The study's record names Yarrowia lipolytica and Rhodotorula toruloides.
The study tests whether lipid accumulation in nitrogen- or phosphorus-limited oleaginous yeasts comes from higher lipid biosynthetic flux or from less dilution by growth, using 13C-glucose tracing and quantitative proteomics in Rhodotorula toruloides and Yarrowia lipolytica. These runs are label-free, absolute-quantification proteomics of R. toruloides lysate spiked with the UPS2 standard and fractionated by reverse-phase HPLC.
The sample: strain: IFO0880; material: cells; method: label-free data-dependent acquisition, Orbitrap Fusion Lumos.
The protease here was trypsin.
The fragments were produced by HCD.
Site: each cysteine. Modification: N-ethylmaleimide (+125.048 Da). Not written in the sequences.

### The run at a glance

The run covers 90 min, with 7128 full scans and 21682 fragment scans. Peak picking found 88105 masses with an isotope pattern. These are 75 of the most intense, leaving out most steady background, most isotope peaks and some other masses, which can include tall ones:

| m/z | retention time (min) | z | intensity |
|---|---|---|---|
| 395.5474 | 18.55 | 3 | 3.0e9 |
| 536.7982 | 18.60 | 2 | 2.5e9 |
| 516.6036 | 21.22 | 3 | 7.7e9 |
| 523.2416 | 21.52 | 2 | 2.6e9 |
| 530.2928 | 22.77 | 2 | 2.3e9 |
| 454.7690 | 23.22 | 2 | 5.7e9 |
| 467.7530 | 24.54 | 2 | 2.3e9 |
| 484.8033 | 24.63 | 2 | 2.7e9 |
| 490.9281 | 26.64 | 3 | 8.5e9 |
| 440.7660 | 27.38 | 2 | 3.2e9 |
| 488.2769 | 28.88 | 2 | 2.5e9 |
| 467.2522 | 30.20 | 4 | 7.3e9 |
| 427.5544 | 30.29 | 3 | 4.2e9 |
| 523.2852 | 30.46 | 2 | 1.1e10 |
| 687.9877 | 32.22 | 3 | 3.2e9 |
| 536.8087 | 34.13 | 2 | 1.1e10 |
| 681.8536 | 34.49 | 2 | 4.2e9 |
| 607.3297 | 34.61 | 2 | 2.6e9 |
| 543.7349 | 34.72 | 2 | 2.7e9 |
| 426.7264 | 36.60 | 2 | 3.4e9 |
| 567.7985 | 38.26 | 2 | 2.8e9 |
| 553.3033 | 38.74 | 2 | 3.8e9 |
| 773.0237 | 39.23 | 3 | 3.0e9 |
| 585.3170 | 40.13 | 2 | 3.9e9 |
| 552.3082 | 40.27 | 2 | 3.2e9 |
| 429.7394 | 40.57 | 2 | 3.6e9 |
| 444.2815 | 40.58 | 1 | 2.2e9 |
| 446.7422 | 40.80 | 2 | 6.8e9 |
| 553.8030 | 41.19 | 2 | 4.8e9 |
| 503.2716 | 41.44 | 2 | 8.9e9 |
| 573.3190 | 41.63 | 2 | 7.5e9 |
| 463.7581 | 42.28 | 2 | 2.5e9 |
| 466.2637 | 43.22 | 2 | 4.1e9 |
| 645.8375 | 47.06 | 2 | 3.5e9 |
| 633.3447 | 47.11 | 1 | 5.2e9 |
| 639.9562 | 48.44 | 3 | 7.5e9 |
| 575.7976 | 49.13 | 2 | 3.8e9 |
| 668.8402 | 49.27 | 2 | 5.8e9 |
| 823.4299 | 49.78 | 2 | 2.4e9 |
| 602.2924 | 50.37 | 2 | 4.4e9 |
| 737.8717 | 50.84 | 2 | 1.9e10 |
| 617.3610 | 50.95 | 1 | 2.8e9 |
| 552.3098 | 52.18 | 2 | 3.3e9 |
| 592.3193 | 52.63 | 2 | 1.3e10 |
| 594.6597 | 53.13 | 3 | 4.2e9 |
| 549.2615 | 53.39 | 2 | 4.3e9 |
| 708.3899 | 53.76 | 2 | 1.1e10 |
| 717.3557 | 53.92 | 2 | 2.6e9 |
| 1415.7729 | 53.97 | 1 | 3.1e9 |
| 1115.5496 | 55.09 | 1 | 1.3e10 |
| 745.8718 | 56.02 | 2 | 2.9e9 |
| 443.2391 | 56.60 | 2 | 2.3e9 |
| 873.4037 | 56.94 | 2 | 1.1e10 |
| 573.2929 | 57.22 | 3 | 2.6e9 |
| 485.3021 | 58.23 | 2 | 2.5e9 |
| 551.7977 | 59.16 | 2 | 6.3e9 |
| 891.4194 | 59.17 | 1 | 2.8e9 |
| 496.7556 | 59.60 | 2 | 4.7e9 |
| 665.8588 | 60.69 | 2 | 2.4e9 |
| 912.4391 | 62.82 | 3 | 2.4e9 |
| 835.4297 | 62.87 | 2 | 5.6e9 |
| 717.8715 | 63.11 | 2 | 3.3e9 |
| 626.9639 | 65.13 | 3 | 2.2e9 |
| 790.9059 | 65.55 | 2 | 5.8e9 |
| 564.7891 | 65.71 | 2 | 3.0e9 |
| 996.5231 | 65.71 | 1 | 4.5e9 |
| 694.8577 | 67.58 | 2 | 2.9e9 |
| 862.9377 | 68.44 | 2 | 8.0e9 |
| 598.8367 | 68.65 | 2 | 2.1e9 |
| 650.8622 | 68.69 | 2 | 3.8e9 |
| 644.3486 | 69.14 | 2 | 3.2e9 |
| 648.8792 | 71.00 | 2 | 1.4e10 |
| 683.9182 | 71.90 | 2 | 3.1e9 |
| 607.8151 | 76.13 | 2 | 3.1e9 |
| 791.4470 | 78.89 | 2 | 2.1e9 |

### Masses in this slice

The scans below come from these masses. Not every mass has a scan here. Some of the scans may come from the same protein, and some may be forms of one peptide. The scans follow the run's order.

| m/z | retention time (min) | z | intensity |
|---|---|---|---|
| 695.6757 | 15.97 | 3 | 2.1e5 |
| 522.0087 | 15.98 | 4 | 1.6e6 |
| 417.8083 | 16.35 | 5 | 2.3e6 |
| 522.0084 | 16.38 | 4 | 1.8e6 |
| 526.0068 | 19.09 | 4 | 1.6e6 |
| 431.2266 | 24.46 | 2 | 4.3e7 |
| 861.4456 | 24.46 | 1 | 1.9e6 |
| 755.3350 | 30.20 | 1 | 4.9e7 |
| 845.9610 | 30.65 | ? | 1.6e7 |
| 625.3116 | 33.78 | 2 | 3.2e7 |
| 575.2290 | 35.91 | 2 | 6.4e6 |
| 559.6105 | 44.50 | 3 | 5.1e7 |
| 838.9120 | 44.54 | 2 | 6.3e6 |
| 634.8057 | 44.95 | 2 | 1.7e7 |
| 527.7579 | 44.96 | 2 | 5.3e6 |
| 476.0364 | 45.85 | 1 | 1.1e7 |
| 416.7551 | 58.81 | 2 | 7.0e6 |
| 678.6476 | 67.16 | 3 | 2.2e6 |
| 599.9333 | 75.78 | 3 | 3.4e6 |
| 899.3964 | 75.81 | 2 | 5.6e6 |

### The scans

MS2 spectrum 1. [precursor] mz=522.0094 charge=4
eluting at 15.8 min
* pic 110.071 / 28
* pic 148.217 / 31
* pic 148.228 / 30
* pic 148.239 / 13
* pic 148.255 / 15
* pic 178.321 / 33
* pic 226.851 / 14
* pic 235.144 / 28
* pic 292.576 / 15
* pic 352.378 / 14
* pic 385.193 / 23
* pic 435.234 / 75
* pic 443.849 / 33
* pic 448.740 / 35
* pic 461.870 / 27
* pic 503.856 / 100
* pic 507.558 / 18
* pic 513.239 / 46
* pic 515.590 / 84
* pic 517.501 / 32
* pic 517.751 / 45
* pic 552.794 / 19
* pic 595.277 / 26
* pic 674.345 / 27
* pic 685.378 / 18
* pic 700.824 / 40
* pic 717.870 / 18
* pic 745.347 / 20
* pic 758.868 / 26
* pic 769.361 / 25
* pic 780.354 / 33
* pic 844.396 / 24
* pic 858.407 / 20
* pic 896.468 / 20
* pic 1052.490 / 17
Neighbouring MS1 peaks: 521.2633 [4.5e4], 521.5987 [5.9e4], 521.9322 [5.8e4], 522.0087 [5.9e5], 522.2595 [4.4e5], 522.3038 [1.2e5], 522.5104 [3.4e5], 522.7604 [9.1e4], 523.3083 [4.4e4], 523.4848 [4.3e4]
Marked peaks:
435.234  y3
685.378  y5
896.468  y7
448.740  y7^2
552.794  y9^2
758.868  y13^2
385.193  b3
844.396  b8
1052.490  b10
595.277  b11^2
700.824  b13^2
769.361  b14^2
513.239  b14^3
517.501  parent-18^4
517.751  parent-17^4
110.071  immonium H
Match: NRNPSTSSHAHPNHLPYR
Reliability: secure, 99%
Other candidates: n/a
From: Uncharacterized protein (AAT19DRAFT_9835, A0A2T0A142)

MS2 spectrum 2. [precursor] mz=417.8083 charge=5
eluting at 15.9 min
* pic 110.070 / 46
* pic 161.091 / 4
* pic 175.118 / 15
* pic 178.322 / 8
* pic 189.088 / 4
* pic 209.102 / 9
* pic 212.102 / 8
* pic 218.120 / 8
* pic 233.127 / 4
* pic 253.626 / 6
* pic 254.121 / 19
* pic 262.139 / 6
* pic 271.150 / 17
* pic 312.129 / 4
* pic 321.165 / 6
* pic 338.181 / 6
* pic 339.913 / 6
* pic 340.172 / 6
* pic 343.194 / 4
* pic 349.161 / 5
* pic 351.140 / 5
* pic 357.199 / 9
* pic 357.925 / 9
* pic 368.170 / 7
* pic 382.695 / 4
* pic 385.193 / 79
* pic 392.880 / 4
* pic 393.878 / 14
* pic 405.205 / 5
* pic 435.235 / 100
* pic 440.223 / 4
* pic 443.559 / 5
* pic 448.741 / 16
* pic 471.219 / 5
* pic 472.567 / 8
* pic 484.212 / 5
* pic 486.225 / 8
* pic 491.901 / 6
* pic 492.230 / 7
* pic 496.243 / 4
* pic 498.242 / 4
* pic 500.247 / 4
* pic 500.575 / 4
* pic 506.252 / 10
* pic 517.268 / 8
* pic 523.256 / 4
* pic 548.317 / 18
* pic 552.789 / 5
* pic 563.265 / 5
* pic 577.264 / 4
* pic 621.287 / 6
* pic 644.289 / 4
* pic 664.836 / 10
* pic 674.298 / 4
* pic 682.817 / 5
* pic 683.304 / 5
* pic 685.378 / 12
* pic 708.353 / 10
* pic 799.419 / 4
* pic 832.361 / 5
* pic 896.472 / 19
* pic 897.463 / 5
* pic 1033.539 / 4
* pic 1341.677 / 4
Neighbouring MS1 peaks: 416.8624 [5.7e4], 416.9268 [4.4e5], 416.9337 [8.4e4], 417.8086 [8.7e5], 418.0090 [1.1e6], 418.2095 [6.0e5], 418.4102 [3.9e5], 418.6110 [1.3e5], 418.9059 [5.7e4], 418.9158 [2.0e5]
The same neutral mass as scan 1, in a different charge state and at about the same time. Shared peaks include that scan's b3, y3, y5, y7, y7^2 and y9^2.
Marked peaks:
175.118  y1
338.181  y2
435.235  y3
218.120  y3^2
548.317  y4
685.378  y5
343.194  y5^2
799.419  y6
896.472  y7
448.741  y7^2
1033.539  y8
517.268  y8^2
552.789  y9^2
664.836  y11^2
443.559  y11^3
708.353  y12^2
472.567  y12^3
506.252  y13^3
271.150  b2
385.193  b3
440.223  y7-17^2
254.121  b2-17
368.170  b3-17
357.199  a3
161.091  int. ST-28
189.088  int. ST
209.102  int. HA
212.102  int. NP
312.129  int. SSH
349.161  int. HPN
110.070  immonium H
Match: NRNPSTSSHAHPNHLPYR
Reliability: secure, 99%
Other candidates: n/a
From: Uncharacterized protein (AAT19DRAFT_9835, A0A2T0A142)

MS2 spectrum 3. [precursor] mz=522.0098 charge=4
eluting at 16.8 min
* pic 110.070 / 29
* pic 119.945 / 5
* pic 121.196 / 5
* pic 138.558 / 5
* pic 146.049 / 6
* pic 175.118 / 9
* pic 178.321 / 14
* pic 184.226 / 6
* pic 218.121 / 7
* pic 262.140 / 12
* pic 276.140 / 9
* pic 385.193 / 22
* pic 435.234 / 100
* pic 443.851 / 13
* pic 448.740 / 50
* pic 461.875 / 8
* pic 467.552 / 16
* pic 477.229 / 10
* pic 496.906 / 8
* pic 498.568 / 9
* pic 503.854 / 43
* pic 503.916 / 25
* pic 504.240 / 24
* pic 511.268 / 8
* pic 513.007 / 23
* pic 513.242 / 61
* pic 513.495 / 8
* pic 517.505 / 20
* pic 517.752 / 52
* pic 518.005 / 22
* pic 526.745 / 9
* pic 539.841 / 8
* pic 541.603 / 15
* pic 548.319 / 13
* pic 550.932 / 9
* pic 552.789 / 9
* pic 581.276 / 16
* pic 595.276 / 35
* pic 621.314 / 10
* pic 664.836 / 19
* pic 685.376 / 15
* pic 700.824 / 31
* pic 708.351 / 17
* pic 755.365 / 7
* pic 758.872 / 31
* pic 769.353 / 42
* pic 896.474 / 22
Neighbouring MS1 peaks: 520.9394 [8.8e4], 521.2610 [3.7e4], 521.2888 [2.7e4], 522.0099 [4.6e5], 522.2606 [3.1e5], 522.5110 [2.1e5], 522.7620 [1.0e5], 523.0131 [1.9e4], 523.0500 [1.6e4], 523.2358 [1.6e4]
Same precursor as scan 1. The peaks in common include that scan's b14^2, b14^3, y3, y5, y7, y7^2, y9^2 and y13^2.
Marked peaks:
175.118  y1
435.234  y3
218.121  y3^2
548.319  y4
685.376  y5
896.474  y7
448.740  y7^2
552.789  y9^2
621.314  y10^2
664.836  y11^2
708.351  y12^2
758.872  y13^2
385.193  b3
526.745  b10^2
595.276  b11^2
700.824  b13^2
467.552  b13^3
769.353  b14^2
513.242  b14^3
550.932  b15^3
276.140  b5-18^2
517.505  parent-18^4
517.752  parent-17^4
511.268  int. HLPY
110.070  immonium H
518.005  parent-17^4+i
Match: NRNPSTSSHAHPNHLPYR
Reliability: secure, 99%
Other candidates: n/a
From: Uncharacterized protein (AAT19DRAFT_9835, A0A2T0A142)

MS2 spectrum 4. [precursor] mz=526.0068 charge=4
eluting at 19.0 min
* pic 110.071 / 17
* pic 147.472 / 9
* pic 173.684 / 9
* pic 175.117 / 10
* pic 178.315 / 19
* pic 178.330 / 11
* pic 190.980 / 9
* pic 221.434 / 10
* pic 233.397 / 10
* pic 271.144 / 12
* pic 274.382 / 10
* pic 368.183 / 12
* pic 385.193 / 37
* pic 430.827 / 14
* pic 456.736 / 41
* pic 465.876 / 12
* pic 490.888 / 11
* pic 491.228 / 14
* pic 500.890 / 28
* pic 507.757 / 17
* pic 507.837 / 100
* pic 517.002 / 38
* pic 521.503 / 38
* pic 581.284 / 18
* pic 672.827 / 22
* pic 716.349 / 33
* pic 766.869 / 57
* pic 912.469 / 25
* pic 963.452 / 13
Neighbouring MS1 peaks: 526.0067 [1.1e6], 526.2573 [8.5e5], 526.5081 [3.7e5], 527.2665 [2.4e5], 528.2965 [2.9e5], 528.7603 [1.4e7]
Marked peaks:
175.117  y1
912.469  y7
456.736  y7^2
672.827  y11^2
716.349  y12^2
766.869  y13^2
385.193  b3
491.228  b9^2
521.503  parent-18^4
110.071  immonium H
Match: NRNPSTSSHAHPNH(ox)LPYR
Reliability: outside chance, 30%
Other candidates: n/a
From: Uncharacterized protein (AAT19DRAFT_9835, A0A2T0A142), if the peptide is right

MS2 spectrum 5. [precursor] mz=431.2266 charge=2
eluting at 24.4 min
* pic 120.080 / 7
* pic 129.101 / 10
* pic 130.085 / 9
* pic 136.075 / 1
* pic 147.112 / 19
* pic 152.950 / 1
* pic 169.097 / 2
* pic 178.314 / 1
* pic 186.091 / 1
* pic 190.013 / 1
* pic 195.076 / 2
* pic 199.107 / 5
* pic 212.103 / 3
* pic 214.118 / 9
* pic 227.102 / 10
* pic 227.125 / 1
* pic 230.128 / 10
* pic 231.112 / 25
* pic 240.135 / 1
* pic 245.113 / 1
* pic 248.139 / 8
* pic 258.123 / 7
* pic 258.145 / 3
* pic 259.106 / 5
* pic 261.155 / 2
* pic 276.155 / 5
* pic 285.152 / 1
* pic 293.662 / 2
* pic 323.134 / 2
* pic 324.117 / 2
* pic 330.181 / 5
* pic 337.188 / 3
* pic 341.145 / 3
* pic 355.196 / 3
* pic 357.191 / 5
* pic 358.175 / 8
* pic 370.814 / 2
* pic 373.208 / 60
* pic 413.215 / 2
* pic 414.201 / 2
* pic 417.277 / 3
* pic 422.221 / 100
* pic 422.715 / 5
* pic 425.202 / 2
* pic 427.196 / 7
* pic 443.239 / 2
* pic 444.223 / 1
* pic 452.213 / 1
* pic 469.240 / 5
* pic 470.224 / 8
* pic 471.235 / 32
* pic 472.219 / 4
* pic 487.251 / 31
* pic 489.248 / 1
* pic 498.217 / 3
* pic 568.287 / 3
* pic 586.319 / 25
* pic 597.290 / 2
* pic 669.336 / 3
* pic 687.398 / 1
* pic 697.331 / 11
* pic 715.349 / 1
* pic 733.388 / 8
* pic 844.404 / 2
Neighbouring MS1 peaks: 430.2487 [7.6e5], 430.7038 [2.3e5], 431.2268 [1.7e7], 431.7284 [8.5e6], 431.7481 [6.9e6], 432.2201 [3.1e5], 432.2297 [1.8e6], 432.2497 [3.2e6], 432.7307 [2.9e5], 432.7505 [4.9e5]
Marked peaks:
147.112  y1
276.155  y2
373.208  y3
487.251  y4
586.319  y5
293.662  y5^2
733.388  y6
489.248  b4
715.349  b6
129.101  y1-18
130.085  y1-17
258.145  y2-18
355.196  y3-18
469.240  y4-18
470.224  y4-17
285.152  y5-17^2
258.123  b2-18
259.106  b2-17
357.191  b3-18
358.175  b3-17
471.235  b4-18
472.219  b4-17
568.287  b5-18
697.331  b6-18
248.139  a2
422.221  parent-18^2
422.715  parent-17^2
199.107  int. PE-28
212.103  int. NP
214.118  int. VN
227.102  int. PE
323.134  int. NPE-18
341.145  int. NPE
120.080  immonium F
Match: QFVNPEK
Reliability: secure, 98%
Other candidates: n/a
From: Uncharacterized protein (AAT19DRAFT_9835, A0A2T0A142)

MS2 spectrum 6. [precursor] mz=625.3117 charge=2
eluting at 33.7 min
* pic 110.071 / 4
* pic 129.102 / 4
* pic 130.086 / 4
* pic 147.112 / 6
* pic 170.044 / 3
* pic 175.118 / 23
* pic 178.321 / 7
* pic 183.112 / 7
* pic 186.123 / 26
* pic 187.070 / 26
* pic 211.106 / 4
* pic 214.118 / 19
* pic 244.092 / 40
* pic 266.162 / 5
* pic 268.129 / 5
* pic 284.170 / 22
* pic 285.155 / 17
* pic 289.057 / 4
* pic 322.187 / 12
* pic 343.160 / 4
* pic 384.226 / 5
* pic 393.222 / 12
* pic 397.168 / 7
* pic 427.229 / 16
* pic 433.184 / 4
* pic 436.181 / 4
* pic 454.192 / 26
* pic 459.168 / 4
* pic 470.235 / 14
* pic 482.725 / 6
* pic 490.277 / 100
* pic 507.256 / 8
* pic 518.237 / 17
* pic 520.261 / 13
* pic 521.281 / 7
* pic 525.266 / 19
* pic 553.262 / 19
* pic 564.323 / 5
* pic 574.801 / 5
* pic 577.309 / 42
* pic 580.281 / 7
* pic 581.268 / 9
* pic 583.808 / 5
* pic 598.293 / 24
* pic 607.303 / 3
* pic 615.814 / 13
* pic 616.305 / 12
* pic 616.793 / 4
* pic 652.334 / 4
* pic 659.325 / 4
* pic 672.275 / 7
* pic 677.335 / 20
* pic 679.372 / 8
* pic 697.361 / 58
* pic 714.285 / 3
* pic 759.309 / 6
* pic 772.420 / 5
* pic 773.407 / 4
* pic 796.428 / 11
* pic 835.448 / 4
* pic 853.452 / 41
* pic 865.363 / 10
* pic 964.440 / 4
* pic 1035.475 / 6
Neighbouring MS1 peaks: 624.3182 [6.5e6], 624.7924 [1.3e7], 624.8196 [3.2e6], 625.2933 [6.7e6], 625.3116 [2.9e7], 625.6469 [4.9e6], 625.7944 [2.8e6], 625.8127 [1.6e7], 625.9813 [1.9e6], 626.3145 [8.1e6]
Marked peaks:
147.112  y1
284.170  y2
470.235  y4
598.293  y5
697.361  y6
796.428  y7
853.452  y8
427.229  y8^2
520.261  y10^2
211.106  b2
268.129  b3
397.168  b4
454.192  b5
553.262  b6
652.334  b7
129.102  y1-18
130.086  y1-17
266.162  y2-18
580.281  y5-18
581.268  y5-17
835.448  y8-18
436.181  b5-18
183.112  a2
525.266  a6
616.305  parent-18^2
616.793  parent-17^2
244.092  int. GEG
343.160  int. VGEG
384.226  int. GVVQ
110.071  immonium H
Match: (pyro)-QVGEGVVQADHK
Reliability: secure, 99%
Other candidates: n/a
From: Uncharacterized protein (AAT19DRAFT_9835, A0A2T0A142)

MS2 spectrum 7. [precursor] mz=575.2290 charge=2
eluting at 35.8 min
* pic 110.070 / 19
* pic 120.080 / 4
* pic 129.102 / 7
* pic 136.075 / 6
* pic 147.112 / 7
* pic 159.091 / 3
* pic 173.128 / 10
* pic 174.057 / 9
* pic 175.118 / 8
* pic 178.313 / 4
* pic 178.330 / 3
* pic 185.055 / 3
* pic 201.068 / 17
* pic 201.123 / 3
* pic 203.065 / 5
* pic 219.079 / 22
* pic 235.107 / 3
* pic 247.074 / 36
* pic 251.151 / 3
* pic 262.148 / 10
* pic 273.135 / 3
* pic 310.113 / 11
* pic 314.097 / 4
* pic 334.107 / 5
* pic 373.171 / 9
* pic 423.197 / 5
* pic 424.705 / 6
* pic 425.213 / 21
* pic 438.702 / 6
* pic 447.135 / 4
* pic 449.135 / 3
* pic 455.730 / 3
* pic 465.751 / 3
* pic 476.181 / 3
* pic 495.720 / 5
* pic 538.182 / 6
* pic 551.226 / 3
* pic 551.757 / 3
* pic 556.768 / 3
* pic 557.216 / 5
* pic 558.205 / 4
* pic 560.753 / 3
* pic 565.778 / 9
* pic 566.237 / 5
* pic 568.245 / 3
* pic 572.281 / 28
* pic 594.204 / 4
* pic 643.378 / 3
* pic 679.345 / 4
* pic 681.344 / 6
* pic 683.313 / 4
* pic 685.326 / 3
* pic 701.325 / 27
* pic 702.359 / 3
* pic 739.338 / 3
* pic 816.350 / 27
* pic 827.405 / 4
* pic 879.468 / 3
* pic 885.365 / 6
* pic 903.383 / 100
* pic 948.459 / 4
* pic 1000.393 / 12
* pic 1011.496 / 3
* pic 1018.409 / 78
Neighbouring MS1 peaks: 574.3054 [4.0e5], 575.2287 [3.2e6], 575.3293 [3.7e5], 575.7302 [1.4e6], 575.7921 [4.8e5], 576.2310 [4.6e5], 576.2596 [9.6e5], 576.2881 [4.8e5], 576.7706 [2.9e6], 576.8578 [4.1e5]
Marked peaks:
175.118  y1
262.148  y2
425.213  y3
572.281  y4
701.325  y5
816.350  y6
903.383  y7
1018.409  y8
247.074  b2
334.107  b3
449.135  b4
683.313  y5-18
885.365  y7-18
1000.393  y8-18
219.079  a2
185.055  int. DS-18
203.065  int. DS
447.135  int. DSDE
120.080  immonium F
136.075  immonium Y
Match: MDSDEFYSR
Reliability: secure, 99%
Other candidates: n/a
From: Uncharacterized protein (AAT19DRAFT_9835, A0A2T0A142)

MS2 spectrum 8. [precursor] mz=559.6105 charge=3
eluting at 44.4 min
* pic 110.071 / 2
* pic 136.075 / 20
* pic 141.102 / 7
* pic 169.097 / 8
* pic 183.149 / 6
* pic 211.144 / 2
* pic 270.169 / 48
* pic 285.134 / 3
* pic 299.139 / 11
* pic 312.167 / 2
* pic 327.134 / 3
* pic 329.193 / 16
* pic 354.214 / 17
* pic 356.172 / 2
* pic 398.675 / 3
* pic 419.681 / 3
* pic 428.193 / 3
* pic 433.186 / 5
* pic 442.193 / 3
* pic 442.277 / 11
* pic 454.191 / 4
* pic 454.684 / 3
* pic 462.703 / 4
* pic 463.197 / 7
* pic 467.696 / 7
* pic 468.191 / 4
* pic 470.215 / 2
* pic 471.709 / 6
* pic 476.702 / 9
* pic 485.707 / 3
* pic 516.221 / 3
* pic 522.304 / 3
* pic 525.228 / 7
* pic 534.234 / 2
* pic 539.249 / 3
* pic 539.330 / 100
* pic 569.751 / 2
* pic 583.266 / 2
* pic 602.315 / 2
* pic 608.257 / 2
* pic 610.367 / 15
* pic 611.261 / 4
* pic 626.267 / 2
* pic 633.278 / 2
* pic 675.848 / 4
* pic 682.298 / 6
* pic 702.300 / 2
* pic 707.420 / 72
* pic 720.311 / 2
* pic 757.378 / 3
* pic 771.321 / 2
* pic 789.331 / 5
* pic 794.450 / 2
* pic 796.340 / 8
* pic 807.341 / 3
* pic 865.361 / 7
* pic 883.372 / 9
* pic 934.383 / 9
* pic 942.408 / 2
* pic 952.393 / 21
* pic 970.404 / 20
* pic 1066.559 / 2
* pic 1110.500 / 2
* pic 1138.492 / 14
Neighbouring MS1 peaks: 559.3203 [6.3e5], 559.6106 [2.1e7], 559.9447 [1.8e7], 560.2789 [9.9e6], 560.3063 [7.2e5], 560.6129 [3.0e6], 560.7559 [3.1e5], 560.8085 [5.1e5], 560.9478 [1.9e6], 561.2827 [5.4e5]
Marked peaks:
329.193  y3
442.277  y4
539.330  y5
270.169  y5^2
610.367  y6
707.420  y7
354.214  y7^2
794.450  y8
1066.559  y11
602.315  y12^2
675.848  y13^2
757.378  y14^2
327.134  b2
611.261  b4
682.298  b5
796.340  b6
398.675  b6^2
883.372  b7
442.193  b7^2
970.404  b8
485.707  b8^2
534.234  b9^2
1138.492  b10
569.751  b10^2
312.167  y3-17
522.304  y5-17
865.361  b7-18
433.186  b7-18^2
952.393  b8-18
476.702  b8-18^2
525.228  b9-18^2
299.139  a2
583.266  a4
942.408  a8
1110.500  a10
141.102  int. PA-28
169.097  int. PA
183.149  int. PI-28
211.144  int. PI
285.134  int. FH
356.172  int. FHA
470.215  int. FHAN
110.071  immonium H
136.075  immonium Y
Match: YYFHANSSPAPIGPR
Reliability: secure, 99%
Other candidates: n/a
From: Uncharacterized protein (AAT19DRAFT_9835, A0A2T0A142)

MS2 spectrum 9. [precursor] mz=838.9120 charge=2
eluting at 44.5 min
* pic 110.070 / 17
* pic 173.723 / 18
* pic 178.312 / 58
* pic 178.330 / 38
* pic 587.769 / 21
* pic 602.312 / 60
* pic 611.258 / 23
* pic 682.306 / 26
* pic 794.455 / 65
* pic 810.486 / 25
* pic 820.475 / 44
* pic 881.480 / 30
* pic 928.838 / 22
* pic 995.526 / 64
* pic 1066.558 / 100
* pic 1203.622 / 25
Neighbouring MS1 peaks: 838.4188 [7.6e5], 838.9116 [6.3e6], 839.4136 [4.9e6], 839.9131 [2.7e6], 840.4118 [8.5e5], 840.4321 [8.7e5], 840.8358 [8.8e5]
Same neutral mass as scan 8, at another charge and at about the same time. Shared peaks include scan 8's b4, y8, y11 and y12^2.
Marked peaks:
794.455  y8
881.480  y9
995.526  y10
1066.558  y11
1203.622  y12
602.312  y12^2
611.258  b4
110.070  immonium H
Match: YYFHANSSPAPIGPR
Reliability: probable, 90%
Other candidates: n/a
From: Uncharacterized protein (AAT19DRAFT_9835, A0A2T0A142)

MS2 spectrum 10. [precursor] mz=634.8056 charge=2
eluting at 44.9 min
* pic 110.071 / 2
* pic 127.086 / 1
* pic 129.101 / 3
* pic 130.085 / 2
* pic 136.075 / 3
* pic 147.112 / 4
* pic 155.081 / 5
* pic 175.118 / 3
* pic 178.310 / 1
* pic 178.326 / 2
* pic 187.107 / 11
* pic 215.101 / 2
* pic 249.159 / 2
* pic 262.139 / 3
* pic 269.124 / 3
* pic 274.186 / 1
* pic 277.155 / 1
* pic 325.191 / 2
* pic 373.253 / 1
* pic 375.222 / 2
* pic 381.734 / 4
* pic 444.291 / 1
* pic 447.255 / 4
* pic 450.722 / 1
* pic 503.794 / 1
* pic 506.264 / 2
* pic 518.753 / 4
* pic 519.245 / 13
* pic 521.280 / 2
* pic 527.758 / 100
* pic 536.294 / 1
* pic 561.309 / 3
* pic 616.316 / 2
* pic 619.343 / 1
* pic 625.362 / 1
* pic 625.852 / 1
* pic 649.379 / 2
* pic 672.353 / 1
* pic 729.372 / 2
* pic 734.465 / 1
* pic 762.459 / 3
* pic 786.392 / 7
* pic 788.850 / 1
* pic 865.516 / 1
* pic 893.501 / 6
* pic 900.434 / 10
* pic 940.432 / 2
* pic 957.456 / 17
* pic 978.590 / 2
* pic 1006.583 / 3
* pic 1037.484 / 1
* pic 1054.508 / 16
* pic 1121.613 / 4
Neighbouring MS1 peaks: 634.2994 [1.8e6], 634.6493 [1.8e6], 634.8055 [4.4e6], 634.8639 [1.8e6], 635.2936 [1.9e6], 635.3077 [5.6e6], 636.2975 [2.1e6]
Marked peaks:
175.118  y1
274.186  y2
373.253  y3
444.291  y4
672.353  y5
729.372  y6
786.392  y7
900.434  y8
450.722  y8^2
957.456  y9
1054.508  y10
527.758  y10^2
215.101  b2
940.432  y9-17
1037.484  y10-17
519.245  y10-17^2
187.107  a2
127.086  int. PG-28
155.081  int. PG
269.124  int. PGN
Match: DVPGNGGCAVVR
Reliability: secure, 99%
Other candidates: n/a
From: Uncharacterized protein (AAT19DRAFT_9835, A0A2T0A142)

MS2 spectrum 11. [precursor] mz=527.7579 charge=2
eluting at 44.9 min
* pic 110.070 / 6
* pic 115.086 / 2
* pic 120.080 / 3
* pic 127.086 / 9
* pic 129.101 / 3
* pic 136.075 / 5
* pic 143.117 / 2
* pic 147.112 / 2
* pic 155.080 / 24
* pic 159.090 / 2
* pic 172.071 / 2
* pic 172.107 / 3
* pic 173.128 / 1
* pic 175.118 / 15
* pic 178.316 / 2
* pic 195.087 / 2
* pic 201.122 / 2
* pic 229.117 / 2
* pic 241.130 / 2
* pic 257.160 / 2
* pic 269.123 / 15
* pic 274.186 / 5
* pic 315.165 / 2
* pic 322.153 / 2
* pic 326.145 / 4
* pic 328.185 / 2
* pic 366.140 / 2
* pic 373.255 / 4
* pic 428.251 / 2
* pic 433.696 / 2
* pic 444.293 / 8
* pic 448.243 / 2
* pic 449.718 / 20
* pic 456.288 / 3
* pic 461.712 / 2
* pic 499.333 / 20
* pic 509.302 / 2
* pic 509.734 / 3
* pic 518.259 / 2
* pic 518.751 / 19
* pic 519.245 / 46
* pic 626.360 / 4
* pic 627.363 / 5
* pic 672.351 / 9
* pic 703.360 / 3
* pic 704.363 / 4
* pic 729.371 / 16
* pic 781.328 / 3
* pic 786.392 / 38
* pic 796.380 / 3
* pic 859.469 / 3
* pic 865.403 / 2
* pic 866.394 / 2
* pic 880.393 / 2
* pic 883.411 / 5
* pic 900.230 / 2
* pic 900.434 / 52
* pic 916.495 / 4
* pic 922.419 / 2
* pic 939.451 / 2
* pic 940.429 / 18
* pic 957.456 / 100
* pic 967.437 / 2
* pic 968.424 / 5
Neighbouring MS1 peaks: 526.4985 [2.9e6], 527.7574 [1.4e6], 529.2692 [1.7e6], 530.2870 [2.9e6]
Compared with scan 10, the neutral mass is about 214.10 Da lighter. The two peak together, so the shorter may have broken off the longer in the ion source. Shared peaks include scan 10's y2, y3, y4, y5, y6, y7, y8 and y9.
Marked peaks:
175.118  y1
274.186  y2
373.255  y3
444.293  y4
672.351  y5
729.371  y6
786.392  y7
900.434  y8
957.456  y9
155.080  b2
269.123  b3
326.145  b4
781.328  b8
880.393  b9
257.160  y2-17
883.411  y8-17
940.429  y9-17
366.140  b5-17
127.086  a2
241.130  a3
518.751  parent-18^2
519.245  parent-17^2
172.071  int. GN
Match: PGNGGCAVVR
Reliability: secure, 99%
Other candidates: n/a
From: Uncharacterized protein (AAT19DRAFT_9835, A0A2T0A142)

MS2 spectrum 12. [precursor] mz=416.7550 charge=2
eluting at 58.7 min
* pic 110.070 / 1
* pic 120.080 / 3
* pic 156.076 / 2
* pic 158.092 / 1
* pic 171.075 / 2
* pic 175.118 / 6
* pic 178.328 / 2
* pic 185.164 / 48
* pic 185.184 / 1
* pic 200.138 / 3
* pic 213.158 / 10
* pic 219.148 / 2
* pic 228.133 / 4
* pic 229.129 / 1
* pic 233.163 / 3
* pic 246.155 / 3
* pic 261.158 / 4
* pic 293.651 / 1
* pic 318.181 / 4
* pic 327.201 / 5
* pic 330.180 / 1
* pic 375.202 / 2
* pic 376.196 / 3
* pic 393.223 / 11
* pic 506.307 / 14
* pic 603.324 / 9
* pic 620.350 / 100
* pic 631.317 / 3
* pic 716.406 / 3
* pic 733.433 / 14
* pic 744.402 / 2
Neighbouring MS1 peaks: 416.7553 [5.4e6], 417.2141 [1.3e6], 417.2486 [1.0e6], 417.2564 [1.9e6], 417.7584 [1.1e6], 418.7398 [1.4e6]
Marked peaks:
175.118  y1
246.155  y2
393.223  y3
506.307  y4
620.350  y5
733.433  y6
213.158  b2
327.201  b3
158.092  y1-17
229.129  y2-17
376.196  y3-17
603.324  y5-17
716.406  y6-17
185.164  a2
200.138  int. IN-28
228.133  int. IN
233.163  int. LF-28
261.158  int. LF
375.202  int. NLF
120.080  immonium F
Match: VINLFAR
Reliability: secure, 99%
Other candidates: n/a
From: Uncharacterized protein (AAT19DRAFT_9835, A0A2T0A142)

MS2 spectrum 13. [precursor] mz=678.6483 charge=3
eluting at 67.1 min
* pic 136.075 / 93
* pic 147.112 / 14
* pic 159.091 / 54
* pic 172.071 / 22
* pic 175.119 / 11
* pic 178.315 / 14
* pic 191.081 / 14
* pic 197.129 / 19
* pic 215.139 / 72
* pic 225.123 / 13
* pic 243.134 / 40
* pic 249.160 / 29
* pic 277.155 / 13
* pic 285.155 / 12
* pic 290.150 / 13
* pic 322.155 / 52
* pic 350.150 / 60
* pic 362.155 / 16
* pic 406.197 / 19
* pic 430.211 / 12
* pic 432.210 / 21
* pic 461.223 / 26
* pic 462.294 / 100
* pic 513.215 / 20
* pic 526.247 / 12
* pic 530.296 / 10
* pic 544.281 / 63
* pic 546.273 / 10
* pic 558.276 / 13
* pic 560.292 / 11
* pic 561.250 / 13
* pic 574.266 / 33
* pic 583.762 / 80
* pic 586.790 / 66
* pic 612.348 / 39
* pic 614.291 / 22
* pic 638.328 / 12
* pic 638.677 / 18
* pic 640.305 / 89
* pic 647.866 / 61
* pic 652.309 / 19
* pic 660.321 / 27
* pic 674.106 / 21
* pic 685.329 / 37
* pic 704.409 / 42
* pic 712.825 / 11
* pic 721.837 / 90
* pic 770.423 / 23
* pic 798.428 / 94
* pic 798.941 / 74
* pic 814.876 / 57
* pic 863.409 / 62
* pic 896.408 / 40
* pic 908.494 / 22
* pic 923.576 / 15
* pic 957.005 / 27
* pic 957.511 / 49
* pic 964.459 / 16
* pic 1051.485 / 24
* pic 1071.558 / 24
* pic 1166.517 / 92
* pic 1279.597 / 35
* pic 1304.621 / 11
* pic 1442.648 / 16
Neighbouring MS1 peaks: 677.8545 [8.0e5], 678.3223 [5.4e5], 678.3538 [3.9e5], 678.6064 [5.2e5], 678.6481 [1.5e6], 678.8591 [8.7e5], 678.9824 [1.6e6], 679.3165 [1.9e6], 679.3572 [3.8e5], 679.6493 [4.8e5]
Marked peaks:
147.112  y1
863.409  y7
432.210  y7^2
964.459  y8
1051.485  y9
526.247  y9^2
1166.517  y10
583.762  y10^2
1279.597  y11
640.305  y11^2
721.837  y12^2
814.876  y13^2
896.408  y14^2
243.134  b2
406.197  b3
712.825  y12-18^2
225.123  b2-18
574.266  b4-18
215.139  a2
249.160  int. LY-28
277.155  int. LY
322.155  int. YW-28
350.150  int. YW
513.215  int. YWY
136.075  immonium Y
159.091  immonium W
Match: ELYWYLDSTPTHSYMK
Reliability: secure, 99%
Other candidates: n/a
From: Uncharacterized protein (AAT19DRAFT_9835, A0A2T0A142)

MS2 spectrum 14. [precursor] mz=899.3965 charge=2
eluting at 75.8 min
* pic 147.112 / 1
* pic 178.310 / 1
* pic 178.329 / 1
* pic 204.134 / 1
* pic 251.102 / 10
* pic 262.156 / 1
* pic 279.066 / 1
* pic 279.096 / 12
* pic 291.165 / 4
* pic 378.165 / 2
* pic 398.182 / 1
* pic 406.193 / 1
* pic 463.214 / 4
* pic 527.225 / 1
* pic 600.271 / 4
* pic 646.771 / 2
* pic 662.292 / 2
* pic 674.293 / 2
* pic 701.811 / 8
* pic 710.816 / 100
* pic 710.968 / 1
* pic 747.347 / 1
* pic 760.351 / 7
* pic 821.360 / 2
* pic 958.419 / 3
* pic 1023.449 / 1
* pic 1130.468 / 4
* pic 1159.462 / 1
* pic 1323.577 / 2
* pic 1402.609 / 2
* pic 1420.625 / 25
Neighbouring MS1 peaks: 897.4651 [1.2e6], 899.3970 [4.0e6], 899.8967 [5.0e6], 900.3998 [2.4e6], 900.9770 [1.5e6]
Marked peaks:
147.112  y1
204.134  y2
291.165  y3
406.193  y4
463.214  y5
600.271  y6
747.347  y7
1023.449  y9
1323.577  y11
662.292  y11^2
1420.625  y12
710.816  y12^2
760.351  y13^2
279.096  b2
378.165  b3
1402.609  y12-18
701.811  y12-18^2
251.102  a2
398.182  int. PFH(ox)
527.225  int. PFH(ox)E
674.293  int. PFH(ox)EF
821.360  int. PFH(ox)EFF
Match: DYVPFH(ox)EFFHGDSGK
Reliability: favoured, 75%
Other candidates: n/a
From: Uncharacterized protein (AAT19DRAFT_9835, A0A2T0A142), if the peptide is right

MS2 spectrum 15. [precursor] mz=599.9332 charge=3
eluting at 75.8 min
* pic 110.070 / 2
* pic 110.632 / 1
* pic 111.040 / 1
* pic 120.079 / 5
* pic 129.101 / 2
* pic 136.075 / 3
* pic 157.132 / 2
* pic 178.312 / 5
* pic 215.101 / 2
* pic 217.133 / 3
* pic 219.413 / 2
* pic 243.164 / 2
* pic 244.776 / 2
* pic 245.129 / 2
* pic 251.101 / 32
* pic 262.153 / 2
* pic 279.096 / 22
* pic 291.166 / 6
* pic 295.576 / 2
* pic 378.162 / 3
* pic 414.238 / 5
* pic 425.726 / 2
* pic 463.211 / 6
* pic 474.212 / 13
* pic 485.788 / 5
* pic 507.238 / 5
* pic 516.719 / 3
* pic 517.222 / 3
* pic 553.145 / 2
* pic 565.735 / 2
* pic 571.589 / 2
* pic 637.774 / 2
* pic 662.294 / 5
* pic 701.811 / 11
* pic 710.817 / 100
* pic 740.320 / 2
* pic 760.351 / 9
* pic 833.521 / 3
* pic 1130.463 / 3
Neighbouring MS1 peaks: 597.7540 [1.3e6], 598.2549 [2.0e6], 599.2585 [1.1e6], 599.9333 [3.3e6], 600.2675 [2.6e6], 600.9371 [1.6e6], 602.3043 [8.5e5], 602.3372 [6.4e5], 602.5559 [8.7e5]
Marked peaks:
291.166  y3
463.211  y5
662.294  y11^2
710.817  y12^2
474.212  y12^3
760.351  y13^2
507.238  y13^3
279.096  b2
378.162  b3
129.101  y1-18
701.811  y12-18^2
517.222  b8-18^2
251.101  a2
217.133  int. PF-28
245.129  int. PF
110.070  immonium H
120.079  immonium F
136.075  immonium Y
Match: DYVPFH(ox)EFFHGDSGK
Reliability: outside chance, 20%
Other candidates: DYVPFHEFFH(ox)GDSGK (outside chance, 20%)
The peaks do not settle the modification site.
From: Uncharacterized protein (AAT19DRAFT_9835, A0A2T0A142), if the peptide is right

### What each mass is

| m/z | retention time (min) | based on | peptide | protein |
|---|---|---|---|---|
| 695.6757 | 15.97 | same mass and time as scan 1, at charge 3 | NRNPSTSSHAHPNHLPYR | Uncharacterized protein (A0A2T0A142) |
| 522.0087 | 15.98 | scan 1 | NRNPSTSSHAHPNHLPYR | Uncharacterized protein (A0A2T0A142) |
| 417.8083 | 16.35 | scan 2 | NRNPSTSSHAHPNHLPYR | Uncharacterized protein (A0A2T0A142) |
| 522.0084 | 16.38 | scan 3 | NRNPSTSSHAHPNHLPYR | Uncharacterized protein (A0A2T0A142) |
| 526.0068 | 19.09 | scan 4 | NRNPSTSSHAHPNH(ox)LPYR (only a guess) | Uncharacterized protein (A0A2T0A142), if the peptide is right |
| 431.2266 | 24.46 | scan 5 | QFVNPEK | Uncharacterized protein (A0A2T0A142) |
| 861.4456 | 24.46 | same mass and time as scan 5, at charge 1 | QFVNPEK | Uncharacterized protein (A0A2T0A142) |
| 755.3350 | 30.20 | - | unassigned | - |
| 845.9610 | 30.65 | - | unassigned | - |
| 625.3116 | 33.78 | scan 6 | (pyro)-QVGEGVVQADHK | Uncharacterized protein (A0A2T0A142) |
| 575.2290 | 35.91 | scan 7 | MDSDEFYSR | Uncharacterized protein (A0A2T0A142) |
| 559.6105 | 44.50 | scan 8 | YYFHANSSPAPIGPR | Uncharacterized protein (A0A2T0A142) |
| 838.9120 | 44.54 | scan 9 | YYFHANSSPAPIGPR | Uncharacterized protein (A0A2T0A142) |
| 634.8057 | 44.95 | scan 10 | DVPGNGGCAVVR | Uncharacterized protein (A0A2T0A142) |
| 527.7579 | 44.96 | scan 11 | PGNGGCAVVR | Uncharacterized protein (A0A2T0A142) |
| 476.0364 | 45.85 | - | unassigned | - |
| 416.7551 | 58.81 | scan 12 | VINLFAR | Uncharacterized protein (A0A2T0A142) |
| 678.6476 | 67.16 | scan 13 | ELYWYLDSTPTHSYMK | Uncharacterized protein (A0A2T0A142) |
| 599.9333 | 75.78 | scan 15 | DYVPFH(ox)EFFHGDSGK (only a guess) | Uncharacterized protein (A0A2T0A142), if the peptide is right |
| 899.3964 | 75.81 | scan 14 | DYVPFH(ox)EFFHGDSGK (uncertain) | Uncharacterized protein (A0A2T0A142), if the peptide is right |

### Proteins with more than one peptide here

- Scans 1, 2, 3, 5, 6, 7, 8, 9, 10, 11, 12 and 13: 9 peptides of Uncharacterized protein (AAT19DRAFT_9835, A0A2T0A142). These scans cover residues 203-220, 377-392, 496-507, 512-526, 618-624, 637-648, 677-685 and 1153-1159 of its 1269 residues. Scans 4, 14 and 15 may belong here too.